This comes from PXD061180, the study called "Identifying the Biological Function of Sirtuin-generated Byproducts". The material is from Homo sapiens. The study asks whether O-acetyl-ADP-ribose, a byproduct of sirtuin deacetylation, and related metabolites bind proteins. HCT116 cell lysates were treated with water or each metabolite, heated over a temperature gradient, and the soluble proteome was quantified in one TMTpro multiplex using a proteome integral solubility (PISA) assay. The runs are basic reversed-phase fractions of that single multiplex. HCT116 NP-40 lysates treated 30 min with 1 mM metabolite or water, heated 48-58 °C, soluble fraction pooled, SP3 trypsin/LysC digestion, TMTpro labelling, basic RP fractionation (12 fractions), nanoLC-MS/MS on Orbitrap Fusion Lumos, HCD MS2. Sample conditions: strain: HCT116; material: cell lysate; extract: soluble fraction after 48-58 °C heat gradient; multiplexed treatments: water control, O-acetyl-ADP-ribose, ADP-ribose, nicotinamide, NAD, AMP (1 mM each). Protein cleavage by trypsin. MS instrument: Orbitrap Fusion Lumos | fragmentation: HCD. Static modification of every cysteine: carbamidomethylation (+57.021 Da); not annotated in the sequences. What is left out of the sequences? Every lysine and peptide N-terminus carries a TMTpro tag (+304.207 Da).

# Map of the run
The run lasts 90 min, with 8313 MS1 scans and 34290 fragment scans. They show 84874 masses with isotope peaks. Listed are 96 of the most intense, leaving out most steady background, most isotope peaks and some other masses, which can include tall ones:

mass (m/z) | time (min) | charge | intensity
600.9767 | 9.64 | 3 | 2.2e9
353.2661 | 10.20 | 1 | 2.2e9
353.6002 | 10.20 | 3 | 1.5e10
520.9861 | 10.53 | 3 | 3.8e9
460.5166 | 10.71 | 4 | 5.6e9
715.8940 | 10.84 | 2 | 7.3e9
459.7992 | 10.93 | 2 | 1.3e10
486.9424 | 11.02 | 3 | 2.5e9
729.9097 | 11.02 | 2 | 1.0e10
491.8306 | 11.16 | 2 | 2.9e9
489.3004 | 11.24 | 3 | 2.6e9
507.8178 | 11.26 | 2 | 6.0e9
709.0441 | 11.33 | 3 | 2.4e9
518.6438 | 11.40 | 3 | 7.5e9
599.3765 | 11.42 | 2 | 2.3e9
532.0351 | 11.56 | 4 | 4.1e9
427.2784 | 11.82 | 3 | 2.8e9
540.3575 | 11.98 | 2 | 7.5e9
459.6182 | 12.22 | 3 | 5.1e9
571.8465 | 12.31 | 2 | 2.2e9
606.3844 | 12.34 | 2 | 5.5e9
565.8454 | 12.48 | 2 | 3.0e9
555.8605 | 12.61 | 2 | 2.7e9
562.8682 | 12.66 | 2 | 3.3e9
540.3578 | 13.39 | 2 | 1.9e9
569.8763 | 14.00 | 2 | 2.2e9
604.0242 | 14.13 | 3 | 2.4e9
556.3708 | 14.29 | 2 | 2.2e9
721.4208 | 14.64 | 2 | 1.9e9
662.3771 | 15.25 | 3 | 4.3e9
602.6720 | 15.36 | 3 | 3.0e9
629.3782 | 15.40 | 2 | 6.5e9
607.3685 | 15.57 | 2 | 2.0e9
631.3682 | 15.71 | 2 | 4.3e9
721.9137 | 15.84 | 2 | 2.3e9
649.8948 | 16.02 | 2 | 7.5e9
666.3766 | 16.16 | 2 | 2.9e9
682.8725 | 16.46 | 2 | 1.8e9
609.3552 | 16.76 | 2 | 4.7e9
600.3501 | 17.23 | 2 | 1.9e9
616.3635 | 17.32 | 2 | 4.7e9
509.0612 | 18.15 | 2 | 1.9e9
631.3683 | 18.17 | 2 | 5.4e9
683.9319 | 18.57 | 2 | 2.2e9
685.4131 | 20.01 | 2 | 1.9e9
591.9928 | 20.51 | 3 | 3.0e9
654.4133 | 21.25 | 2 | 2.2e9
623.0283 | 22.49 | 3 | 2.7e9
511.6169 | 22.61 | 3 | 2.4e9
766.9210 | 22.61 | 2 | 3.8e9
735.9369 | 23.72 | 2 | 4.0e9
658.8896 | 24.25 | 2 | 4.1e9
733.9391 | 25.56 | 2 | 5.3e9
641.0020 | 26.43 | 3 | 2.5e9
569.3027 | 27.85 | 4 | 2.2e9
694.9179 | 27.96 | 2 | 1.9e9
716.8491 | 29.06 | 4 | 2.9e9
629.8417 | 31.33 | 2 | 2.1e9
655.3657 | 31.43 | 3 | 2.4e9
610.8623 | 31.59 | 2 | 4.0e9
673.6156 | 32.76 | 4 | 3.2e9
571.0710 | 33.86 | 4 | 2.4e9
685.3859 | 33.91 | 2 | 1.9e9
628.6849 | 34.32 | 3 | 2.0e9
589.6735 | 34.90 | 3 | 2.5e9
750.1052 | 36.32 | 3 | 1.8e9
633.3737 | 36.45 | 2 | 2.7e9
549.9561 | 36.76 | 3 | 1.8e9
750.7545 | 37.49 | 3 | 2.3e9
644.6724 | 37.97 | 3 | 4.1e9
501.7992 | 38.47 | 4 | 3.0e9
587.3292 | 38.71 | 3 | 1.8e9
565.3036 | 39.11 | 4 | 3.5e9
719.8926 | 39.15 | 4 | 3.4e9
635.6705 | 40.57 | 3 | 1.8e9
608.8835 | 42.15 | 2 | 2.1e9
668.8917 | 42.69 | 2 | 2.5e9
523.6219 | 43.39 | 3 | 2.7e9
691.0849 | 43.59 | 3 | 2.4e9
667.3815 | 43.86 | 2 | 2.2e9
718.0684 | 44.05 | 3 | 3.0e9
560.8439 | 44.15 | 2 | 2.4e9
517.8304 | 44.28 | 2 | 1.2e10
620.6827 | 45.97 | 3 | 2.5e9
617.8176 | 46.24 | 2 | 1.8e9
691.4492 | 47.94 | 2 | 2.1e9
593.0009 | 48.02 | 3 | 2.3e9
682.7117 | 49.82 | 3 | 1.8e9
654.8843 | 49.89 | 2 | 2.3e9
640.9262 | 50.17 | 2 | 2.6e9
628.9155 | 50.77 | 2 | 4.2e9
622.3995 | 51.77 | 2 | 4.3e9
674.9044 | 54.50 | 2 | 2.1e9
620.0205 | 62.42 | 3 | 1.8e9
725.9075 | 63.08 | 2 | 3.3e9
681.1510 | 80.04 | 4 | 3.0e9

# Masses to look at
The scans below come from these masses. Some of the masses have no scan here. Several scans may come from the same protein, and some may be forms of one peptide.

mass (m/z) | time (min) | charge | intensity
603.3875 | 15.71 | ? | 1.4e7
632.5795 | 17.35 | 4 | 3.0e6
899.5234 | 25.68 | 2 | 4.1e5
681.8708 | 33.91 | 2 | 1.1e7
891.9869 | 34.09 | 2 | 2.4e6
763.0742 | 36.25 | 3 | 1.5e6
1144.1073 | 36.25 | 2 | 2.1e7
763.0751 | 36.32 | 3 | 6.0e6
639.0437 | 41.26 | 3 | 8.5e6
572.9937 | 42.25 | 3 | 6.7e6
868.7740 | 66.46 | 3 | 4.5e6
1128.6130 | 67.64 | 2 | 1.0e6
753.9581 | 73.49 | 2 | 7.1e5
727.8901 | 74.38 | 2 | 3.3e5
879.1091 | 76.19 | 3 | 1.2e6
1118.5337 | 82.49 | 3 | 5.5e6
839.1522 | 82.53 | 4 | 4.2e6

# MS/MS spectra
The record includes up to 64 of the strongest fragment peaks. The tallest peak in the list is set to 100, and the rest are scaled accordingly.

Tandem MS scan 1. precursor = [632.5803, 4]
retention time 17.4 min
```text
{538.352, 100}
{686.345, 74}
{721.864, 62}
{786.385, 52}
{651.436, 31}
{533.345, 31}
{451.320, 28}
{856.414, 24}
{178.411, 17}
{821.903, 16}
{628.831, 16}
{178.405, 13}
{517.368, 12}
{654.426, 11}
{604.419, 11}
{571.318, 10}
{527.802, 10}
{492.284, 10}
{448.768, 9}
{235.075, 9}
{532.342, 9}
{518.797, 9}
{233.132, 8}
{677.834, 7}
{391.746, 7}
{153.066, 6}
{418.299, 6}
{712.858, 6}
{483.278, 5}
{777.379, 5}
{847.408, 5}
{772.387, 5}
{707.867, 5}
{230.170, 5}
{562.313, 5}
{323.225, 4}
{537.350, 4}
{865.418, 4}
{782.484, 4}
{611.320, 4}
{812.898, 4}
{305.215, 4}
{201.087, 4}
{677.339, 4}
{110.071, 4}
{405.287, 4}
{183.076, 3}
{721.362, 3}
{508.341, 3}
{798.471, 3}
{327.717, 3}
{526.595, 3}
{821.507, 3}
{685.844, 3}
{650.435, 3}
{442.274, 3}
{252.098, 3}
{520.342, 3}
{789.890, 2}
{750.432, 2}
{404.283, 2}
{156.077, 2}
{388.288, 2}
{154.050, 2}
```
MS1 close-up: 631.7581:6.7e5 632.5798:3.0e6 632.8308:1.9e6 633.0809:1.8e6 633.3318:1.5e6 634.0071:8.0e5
Best candidate: LVHQNSASDDAEASM[+15.9949]ISK - 99%
Labelled peaks:
mz,ion
110.07,imm H
183.08,int(AE-H2O)
201.09,int(AE)
235.08,int(SM[+15.9949])
305.22,tag ion
327.72,b3++
391.75,b4++
418.30,b1
448.77,b5++
451.32,y1
483.28,b6-H2O++
492.28,b6++
517.37,b2
518.80,b7-H2O++
520.34,y2-H2O
527.80,b7++
538.35,y2
562.31,b8-H2O++
571.32,b8++
628.83,b9++
651.44,y3
654.43,b3
677.34,b10-H2O++
677.83,b10-NH3++
686.35,b10++
712.86,b11-H2O++
721.86,b11++
777.38,b12-H2O++
782.48,b4
786.39,b12++
798.47,y4
812.90,b13-H2O++
821.51,y5-CH4SO
821.90,b13++
856.41,b14-H2O++
865.42,b14++

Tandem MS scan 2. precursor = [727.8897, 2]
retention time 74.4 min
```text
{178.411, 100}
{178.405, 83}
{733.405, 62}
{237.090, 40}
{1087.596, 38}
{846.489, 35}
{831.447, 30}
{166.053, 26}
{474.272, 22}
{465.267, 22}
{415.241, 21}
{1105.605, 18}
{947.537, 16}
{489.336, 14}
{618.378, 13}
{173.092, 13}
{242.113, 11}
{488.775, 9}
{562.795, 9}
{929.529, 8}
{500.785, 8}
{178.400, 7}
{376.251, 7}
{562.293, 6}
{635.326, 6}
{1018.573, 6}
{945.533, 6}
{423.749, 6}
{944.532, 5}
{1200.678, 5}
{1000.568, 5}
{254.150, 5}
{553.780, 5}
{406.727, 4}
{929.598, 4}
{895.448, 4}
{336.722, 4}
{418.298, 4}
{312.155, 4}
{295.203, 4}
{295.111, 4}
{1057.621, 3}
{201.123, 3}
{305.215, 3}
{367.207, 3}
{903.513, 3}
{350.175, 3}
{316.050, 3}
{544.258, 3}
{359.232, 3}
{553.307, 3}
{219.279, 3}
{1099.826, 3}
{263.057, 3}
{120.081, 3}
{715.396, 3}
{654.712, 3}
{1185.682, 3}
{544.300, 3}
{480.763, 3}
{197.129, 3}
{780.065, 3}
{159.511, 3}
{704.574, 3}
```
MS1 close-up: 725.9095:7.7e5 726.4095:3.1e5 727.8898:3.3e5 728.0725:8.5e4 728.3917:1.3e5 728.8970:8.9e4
Best candidate: ALEDITASIAM[+15.9949] - 99%
Labelled peaks:
mz,ion
166.05,y1
173.09,y2-CH4SO
237.09,y2
305.22,tag ion
350.18,y3
376.25,b1
489.34,b2
618.38,b3
715.40,b4-H2O
733.41,b4
846.49,b5
929.53,b6-H2O
947.54,b6
1000.57,b7-H2O
1018.57,b7
1087.60,b8-H2O
1105.61,b8
1200.68,b9-H2O

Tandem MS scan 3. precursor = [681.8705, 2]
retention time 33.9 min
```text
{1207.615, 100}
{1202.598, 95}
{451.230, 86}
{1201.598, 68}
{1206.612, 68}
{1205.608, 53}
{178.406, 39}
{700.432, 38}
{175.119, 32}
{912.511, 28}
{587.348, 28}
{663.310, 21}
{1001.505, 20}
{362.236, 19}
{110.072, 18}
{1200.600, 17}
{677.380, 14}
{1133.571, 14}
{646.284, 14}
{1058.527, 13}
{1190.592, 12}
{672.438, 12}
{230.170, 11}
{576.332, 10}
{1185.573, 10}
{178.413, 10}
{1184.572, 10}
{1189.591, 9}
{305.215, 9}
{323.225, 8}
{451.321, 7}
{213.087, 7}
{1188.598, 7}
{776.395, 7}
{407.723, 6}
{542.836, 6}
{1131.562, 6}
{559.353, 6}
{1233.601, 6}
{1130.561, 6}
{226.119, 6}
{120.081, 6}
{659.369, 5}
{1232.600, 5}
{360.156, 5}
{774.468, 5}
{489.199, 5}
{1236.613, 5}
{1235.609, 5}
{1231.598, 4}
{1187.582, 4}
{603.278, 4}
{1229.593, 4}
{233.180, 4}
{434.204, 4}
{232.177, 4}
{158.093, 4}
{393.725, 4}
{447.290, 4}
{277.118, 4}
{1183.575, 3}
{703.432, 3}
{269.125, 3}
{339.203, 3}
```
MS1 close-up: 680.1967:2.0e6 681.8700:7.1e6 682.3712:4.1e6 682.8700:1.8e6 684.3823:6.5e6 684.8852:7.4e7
Best candidate: GPQLPDFER - 99%
Labelled peaks:
mz,ion
120.08,imm F
158.09,y1-NH3
175.12,y1
305.22,tag ion
339.20,int(PQL)
360.16,int(PDF)
362.24,b1
434.20,y3-NH3
451.23,y3
489.20,int(PDFE)
559.35,a3
587.35,b3
646.28,y5-NH3
663.31,y5
672.44,a4
700.43,b4
776.40,y6
912.51,b6
1001.51,y8

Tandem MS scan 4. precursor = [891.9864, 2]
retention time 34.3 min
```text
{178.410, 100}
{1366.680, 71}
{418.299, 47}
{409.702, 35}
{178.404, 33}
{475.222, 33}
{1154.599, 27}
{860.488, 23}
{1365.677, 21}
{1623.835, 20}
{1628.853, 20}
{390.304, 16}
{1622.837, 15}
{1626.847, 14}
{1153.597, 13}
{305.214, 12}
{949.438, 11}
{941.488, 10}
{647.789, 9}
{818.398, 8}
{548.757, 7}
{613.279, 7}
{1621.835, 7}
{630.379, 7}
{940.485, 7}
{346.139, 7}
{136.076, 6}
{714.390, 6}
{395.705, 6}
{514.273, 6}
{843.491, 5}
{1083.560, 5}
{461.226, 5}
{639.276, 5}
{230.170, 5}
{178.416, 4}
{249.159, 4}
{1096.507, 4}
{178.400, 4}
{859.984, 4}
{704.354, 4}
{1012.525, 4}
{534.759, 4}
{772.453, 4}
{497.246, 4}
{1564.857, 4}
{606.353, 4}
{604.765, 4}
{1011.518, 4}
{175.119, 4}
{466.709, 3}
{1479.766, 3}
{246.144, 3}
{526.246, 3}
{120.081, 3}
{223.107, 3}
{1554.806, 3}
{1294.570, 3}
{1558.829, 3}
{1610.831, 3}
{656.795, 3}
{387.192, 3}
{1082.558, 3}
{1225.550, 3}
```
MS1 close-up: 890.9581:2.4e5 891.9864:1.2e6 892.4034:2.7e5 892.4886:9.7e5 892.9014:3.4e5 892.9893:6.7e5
Best candidate: LPDAAAPESLPGQGR - 99%
Labelled peaks:
mz,ion
175.12,y1
305.21,tag ion
390.30,a1
418.30,b1
497.25,y5-NH3
514.27,y5
630.38,b3
714.39,y7
772.45,b5
843.49,b6
940.49,y9
1011.52,y10
1012.53,y10 isotope
1082.56,y11
1153.60,y12
1365.68,y14

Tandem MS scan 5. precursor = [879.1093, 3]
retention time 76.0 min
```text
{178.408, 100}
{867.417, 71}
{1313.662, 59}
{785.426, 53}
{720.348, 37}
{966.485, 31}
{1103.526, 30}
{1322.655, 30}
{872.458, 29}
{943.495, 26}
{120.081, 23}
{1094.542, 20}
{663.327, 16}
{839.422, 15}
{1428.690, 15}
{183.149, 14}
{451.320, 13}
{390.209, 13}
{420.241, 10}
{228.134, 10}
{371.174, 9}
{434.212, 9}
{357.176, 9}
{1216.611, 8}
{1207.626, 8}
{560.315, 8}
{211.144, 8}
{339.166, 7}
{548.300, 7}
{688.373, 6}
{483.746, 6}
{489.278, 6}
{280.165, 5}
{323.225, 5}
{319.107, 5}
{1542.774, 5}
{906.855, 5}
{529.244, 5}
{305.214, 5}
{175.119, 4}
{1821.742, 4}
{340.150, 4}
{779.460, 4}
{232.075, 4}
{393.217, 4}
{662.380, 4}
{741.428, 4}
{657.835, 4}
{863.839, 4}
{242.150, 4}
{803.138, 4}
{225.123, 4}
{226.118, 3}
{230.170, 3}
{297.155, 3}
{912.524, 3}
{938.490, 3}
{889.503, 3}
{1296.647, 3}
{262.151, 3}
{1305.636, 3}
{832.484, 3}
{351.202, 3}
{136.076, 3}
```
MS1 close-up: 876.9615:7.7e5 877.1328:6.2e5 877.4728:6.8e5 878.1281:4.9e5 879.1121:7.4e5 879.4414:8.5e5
Best candidate: DGADGFVQLDPLCASPGAAVGASR - 99%
Labelled peaks:
mz,ion
120.08,imm F
175.12,y1
183.15,int(PL-CO)
211.14,int(PL)
226.12,int(PGA)
228.13,int(VQ)
232.08,int(CA)
242.15,int(QL)
262.15,y2
297.16,int(PGAA)
305.21,tag ion
319.11,int(CAS)
357.18,int(QLD)
371.17,int(PLC)
390.21,y4
393.22,y9++
420.24,b1
489.28,y5
529.24,int(PLCAS)
548.30,b3
560.32,y6
663.33,b4
688.37,y8
720.35,b5
785.43,y9
839.42,a6
867.42,b6
872.46,y10
938.49,a7
943.50,y11
966.49,b7
1094.54,b8
1103.53,y12
1207.63,b9
1216.61,y13
1296.65,y14-NH3
1305.64,b10-NH3
1313.66,y14
1322.66,b10
1428.69,y15

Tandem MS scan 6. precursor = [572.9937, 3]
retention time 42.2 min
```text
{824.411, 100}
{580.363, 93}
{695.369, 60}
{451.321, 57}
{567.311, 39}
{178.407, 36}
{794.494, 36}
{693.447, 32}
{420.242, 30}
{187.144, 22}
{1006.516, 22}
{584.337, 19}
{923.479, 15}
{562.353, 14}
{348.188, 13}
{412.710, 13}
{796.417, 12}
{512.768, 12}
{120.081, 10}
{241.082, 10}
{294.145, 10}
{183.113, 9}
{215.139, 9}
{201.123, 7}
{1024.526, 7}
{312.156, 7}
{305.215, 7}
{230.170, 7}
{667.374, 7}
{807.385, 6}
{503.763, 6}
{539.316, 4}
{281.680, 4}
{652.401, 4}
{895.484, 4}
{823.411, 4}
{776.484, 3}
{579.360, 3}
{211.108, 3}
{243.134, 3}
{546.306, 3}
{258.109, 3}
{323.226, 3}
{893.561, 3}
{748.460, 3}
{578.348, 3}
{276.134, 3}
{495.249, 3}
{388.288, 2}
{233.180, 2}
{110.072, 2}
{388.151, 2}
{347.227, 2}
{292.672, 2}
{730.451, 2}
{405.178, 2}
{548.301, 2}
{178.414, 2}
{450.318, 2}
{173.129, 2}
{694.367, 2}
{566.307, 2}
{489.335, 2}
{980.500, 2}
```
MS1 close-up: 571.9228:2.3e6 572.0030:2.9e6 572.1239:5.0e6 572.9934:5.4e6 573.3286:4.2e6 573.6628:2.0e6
Best candidate: DFQEVTLEK - 99%
Labelled peaks:
mz,ion
120.08,imm F
173.13,int(VT-CO)
183.11,int(VT-H2O)
187.14,int(TL-CO)
201.12,int(VT)
215.14,int(TL)
243.13,int(LE)
258.11,int(QE)
276.13,int(FQ)
281.68,y2-H2O++
305.22,tag ion
347.23,y3++
405.18,int(FQE)
420.24,b1
451.32,y1
539.32,a2
562.35,y2-H2O
567.31,b2
580.36,y2
667.37,a3
693.45,y3
695.37,b3
776.48,y4-H2O
794.49,y4
796.42,a4
807.39,b4-NH3
824.41,b4
893.56,y5
895.48,a5
923.48,b5
1006.52,b6-H2O
1024.53,b6

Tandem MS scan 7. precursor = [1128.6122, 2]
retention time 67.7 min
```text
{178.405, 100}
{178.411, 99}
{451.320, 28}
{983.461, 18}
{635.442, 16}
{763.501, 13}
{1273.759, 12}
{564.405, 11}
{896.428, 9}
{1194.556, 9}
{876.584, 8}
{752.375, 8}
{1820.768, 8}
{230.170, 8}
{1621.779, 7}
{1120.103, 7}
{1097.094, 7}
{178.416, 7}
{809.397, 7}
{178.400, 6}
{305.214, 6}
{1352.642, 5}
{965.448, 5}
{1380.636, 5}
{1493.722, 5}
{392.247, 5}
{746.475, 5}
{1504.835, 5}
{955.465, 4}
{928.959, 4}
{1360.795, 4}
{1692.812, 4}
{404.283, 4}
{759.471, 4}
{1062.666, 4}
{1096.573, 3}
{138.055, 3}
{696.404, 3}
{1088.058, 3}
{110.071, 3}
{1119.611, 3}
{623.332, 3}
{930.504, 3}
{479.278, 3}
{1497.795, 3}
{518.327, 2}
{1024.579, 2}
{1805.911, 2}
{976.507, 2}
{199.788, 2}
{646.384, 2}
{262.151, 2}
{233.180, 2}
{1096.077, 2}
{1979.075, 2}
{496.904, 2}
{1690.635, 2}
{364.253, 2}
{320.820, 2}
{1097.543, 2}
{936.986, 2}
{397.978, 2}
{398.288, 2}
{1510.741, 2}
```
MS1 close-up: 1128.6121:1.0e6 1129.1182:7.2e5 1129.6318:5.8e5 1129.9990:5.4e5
Best candidate: SSGSEGSSPNWLQALK - 99%
Labelled peaks:
mz,ion
305.21,tag ion
364.25,a1
392.25,b1
451.32,y1
479.28,b2
564.41,y2
623.33,b4
635.44,y3
746.48,y4-NH3
752.38,b5
763.50,y4
809.40,b6
876.58,y5
896.43,b7
955.47,a8
965.45,b8-H2O
983.46,b8
1062.67,y6
1119.61,precursor-H2O++
1120.10,precursor-NH3++
1194.56,b10
1273.76,y8
1352.64,a11
1360.80,y9
1380.64,b11
1493.72,b12
1504.84,y11
1621.78,b13
1692.81,b14
1805.91,b15

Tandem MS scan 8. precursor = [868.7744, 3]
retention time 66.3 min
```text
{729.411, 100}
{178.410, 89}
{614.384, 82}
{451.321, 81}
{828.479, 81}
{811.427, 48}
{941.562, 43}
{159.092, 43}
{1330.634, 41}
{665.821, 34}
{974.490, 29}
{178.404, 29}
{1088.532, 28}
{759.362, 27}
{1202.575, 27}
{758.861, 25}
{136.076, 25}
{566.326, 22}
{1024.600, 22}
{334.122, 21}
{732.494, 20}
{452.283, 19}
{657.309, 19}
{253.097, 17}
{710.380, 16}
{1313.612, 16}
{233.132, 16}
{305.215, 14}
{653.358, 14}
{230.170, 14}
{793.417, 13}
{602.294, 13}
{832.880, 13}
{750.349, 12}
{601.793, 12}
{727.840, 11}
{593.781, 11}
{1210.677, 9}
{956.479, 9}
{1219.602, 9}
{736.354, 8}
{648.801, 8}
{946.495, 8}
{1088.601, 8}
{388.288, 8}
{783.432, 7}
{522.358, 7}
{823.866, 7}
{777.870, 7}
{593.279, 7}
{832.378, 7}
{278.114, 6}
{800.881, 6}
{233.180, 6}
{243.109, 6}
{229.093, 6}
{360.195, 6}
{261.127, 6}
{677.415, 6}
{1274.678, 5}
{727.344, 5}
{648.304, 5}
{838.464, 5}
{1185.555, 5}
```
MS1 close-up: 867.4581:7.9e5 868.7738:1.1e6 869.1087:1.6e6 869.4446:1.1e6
Best candidate: FNSGTYNNQWM[+15.9949]IVDYK - 99%
Labelled peaks:
mz,ion
136.08,imm Y
159.09,imm W
229.09,int(NN)
233.13,int(M[+15.9949]I-CO)
243.11,int(NQ)
261.13,int(M[+15.9949]I)
278.11,int(YN)
305.22,tag ion
334.12,int(WM[+15.9949])
360.20,int(M[+15.9949]IV)
451.32,y1
452.28,b1
566.33,b2
614.38,y2
653.36,b3
710.38,b4
729.41,y3
783.43,a5
793.42,b5-H2O
811.43,b5
828.48,y4
941.56,y5
946.50,a6
956.48,b6-H2O
974.49,b6
1024.60,y6-CH4SO
1088.53,b7
1088.60,y6
1185.56,b8-NH3
1202.58,b8
1210.68,y7-CH4SO
1274.68,y7
1313.61,b9-NH3
1330.63,b9

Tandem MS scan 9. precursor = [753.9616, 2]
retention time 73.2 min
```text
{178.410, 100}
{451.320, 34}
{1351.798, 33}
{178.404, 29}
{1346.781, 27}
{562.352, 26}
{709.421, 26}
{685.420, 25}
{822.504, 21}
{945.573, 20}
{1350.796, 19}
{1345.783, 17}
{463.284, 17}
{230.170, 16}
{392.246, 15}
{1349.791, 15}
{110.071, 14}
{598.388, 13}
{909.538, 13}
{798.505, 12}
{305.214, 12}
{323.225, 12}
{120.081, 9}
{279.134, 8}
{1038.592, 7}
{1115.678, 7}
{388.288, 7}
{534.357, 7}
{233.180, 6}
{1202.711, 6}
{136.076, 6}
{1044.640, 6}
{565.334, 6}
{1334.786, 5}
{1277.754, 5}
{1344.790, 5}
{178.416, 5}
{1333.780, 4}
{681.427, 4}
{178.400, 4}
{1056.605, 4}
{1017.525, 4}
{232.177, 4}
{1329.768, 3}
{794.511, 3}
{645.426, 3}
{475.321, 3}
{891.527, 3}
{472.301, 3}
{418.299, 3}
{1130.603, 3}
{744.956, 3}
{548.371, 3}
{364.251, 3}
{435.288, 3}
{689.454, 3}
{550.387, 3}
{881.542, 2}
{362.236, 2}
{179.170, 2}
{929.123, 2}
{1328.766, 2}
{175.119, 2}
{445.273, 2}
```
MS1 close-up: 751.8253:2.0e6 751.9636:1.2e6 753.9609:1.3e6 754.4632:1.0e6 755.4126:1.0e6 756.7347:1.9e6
Best candidate: SAVFLSFK - 99%
Labelled peaks:
mz,ion
120.08,imm F
305.21,tag ion
364.25,a1
392.25,b1
435.29,a2
445.27,b2-H2O
451.32,y1
463.28,b2
534.36,a3
562.35,b3
598.39,y2
681.43,a4
685.42,y3
709.42,b4
744.96,precursor-H2O++
794.51,a5
798.51,y4
822.50,b5
881.54,a6
891.53,b6-H2O
909.54,b6
945.57,y5
1038.59,b7-H2O
1044.64,y6
1056.61,b7
1115.68,y7

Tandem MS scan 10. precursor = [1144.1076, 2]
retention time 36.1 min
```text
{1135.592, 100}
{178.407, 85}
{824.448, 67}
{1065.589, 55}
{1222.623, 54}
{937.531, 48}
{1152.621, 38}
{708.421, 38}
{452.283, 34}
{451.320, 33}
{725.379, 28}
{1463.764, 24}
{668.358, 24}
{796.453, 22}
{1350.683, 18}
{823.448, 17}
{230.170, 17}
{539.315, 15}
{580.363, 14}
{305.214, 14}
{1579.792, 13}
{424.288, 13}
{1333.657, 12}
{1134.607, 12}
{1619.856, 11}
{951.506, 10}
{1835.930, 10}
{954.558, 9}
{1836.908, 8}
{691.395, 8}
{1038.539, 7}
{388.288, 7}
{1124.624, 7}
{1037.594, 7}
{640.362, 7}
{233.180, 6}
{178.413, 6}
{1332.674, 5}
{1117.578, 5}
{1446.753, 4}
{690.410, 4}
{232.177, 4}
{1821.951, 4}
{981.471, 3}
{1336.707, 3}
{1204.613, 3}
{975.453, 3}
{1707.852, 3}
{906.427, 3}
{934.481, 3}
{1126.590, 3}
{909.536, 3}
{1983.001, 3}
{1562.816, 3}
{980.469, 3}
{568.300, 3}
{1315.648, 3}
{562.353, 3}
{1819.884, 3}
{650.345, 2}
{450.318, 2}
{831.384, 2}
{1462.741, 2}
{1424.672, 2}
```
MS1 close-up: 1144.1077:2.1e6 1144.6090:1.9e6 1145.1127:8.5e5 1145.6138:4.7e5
Best candidate: FSEGVLQSPSQDQEK - 99%
Labelled peaks:
mz,ion
305.21,tag ion
424.29,a1
451.32,y1
452.28,b1
539.32,b2
562.35,y2-H2O
568.30,y7++
580.36,y2
640.36,a3
650.35,b3-H2O
668.36,b3
690.41,y3-H2O
691.40,y3-NH3
708.42,y3
725.38,b4
796.45,a5
823.45,y4
824.45,b5
909.54,a6
934.48,y5-NH3
937.53,b6
951.51,y5
1037.59,a7
1038.54,y6
1065.59,b7
1117.58,y7-H2O
1124.62,a8
1134.61,b8-H2O
1135.59,y7
1152.62,b8
1204.61,y8-H2O
1222.62,y8
1332.67,y9-H2O
1333.66,y9-NH3
1336.71,b10
1350.68,y9
1446.75,b11-H2O
1463.76,y10
1579.79,b12
1619.86,y12
1707.85,b13
1835.93,y14
1836.91,b14

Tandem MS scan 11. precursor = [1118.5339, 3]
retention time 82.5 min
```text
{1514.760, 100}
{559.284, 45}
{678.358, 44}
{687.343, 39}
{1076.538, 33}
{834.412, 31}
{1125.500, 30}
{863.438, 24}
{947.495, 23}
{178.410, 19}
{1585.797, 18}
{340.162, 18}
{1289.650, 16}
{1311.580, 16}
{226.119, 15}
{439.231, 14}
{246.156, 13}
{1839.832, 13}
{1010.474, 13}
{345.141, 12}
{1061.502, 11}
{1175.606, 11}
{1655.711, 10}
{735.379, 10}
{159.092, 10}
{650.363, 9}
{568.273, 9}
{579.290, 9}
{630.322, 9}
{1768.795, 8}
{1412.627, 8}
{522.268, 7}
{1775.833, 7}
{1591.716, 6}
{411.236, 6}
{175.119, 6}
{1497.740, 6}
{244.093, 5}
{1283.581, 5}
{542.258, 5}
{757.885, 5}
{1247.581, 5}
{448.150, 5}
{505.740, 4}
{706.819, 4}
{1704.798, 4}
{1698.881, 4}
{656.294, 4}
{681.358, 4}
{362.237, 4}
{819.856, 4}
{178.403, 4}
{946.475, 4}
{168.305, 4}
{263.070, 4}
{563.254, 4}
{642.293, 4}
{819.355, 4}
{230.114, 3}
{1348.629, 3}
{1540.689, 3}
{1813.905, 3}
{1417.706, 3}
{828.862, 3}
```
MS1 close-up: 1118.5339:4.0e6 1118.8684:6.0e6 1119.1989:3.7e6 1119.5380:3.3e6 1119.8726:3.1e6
Best candidate: GCGVGQM[+15.9949]DWTQDLAPQNVELFGAPSEAR - 99%
Labelled peaks:
mz,ion
159.09,imm W
175.12,y1
226.12,int(PQ)
230.11,int(TQ)
244.09,int(QD)
246.16,y2
263.07,int(M[+15.9949]D)
340.16,int(PQN)
345.14,int(TQD)
362.24,b1
439.23,int(PQNV)
448.15,int(GQM[+15.9949]D)
522.27,b2
542.26,y5-NH3
559.28,y5
568.27,int(PQNVE)
579.29,b3
630.32,y6
650.36,a4
678.36,b4
681.36,int(PQNVEL)
687.34,y7
735.38,b5
757.89,y14++
834.41,y8
863.44,b6
946.48,b7-CH4SO
947.50,y9
1010.47,b7
1061.50,b8-CH4SO
1076.54,y10
1125.50,b8
1175.61,y11
1247.58,b9-CH4SO
1283.58,a9
1289.65,y12
1311.58,b9
1348.63,b10-CH4SO
1412.63,b10
1417.71,y13
1497.74,y14-NH3
1514.76,y14
1540.69,b11
1585.80,y15
1591.72,b12-CH4SO
1655.71,b12
1698.88,y16
1704.80,b13-CH4SO
1768.80,b13
1775.83,b14-CH4SO
1813.91,y17
1839.83,b14

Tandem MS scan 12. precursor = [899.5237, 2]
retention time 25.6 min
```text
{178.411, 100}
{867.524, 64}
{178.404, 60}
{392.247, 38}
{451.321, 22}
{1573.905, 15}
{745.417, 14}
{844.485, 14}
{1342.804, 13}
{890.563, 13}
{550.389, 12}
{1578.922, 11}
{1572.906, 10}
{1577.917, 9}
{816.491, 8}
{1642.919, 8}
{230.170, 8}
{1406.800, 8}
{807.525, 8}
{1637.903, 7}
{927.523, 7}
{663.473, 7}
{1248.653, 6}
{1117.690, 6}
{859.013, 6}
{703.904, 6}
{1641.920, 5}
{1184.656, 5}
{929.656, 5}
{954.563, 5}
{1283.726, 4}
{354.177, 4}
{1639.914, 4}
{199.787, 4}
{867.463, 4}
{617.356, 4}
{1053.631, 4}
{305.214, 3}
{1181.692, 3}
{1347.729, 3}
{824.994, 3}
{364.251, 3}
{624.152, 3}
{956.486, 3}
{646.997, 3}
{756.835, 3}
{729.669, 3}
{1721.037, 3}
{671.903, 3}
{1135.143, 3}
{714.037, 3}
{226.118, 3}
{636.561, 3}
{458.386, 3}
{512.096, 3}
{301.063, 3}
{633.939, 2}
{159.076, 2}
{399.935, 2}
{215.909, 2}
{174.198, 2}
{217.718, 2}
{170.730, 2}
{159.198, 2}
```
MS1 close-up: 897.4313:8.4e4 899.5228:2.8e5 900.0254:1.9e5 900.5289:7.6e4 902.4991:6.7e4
Best candidate: SPQQVM[+15.9949]GSLVK - 99%
Labelled peaks:
mz,ion
305.21,tag ion
354.18,int(PQQ)
364.25,a1
392.25,b1
451.32,y1
550.39,y2
617.36,b3
663.47,y3
671.90,y10-CH4SO++
703.90,y10++
745.42,b4
807.53,y5
816.49,a5
844.49,b5
867.52,precursor-CH4SO++
890.56,y6-CH4SO
927.52,b6-CH4SO
954.56,y6
1053.63,y7
1117.69,y8-CH4SO
1181.69,y8
1184.66,b9-CH4SO
1248.65,b9
1283.73,b10-CH4SO
1342.80,y10-CH4SO
1347.73,b10
1406.80,y10

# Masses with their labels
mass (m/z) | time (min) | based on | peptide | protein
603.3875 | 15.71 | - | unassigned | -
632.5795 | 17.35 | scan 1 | LVHQNSASDDAEASM[+15.9949]ISK | CUL1
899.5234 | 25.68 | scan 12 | SPQQVM[+15.9949]GSLVK | NARF (or a close relative)
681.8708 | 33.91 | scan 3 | GPQLPDFER | HERC1
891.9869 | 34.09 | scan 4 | LPDAAAPESLPGQGR | SOWAHC
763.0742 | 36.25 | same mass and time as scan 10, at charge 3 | FSEGVLQSPSQDQEK | TNKS1BP1
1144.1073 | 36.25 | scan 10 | FSEGVLQSPSQDQEK | TNKS1BP1
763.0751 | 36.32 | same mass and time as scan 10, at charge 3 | FSEGVLQSPSQDQEK | TNKS1BP1
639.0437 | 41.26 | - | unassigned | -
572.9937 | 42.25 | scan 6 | DFQEVTLEK | NARF (or a close relative)
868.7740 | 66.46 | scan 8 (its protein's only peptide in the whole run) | FNSGTYNNQWM[+15.9949]IVDYK | PLBD2 (rests on one peptide)
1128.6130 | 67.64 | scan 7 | SSGSEGSSPNWLQALK | TNKS1BP1
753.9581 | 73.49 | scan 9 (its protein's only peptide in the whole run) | SAVFLSFK | L3MBTL3 (rests on one peptide)
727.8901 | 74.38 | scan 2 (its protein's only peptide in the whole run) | ALEDITASIAM[+15.9949] | GEMIN4 (rests on one peptide)
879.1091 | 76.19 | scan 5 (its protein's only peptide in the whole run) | DGADGFVQLDPLCASPGAAVGASR | AFG2B (rests on one peptide)
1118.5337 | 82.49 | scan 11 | GCGVGQM[+15.9949]DWTQDLAPQNVELFGAPSEAR | TNKS1BP1
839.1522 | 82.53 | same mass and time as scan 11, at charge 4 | GCGVGQM[+15.9949]DWTQDLAPQNVELFGAPSEAR | TNKS1BP1

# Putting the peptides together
- Scans 6 and 12: 2 peptides of Nuclear prelamin A recognition factor (NARF, Q9UHQ1). These scans cover residues 196-206 and 327-335 of its 456 residues. Each could also come from a close relative.
- Scans 7, 10 and 11: 3 peptides of 182 kDa tankyrase-1-binding protein (TNKS1BP1, Q9C0C2). These scans cover residues 428-442, 1336-1363 and 1708-1723 of its 1729 residues.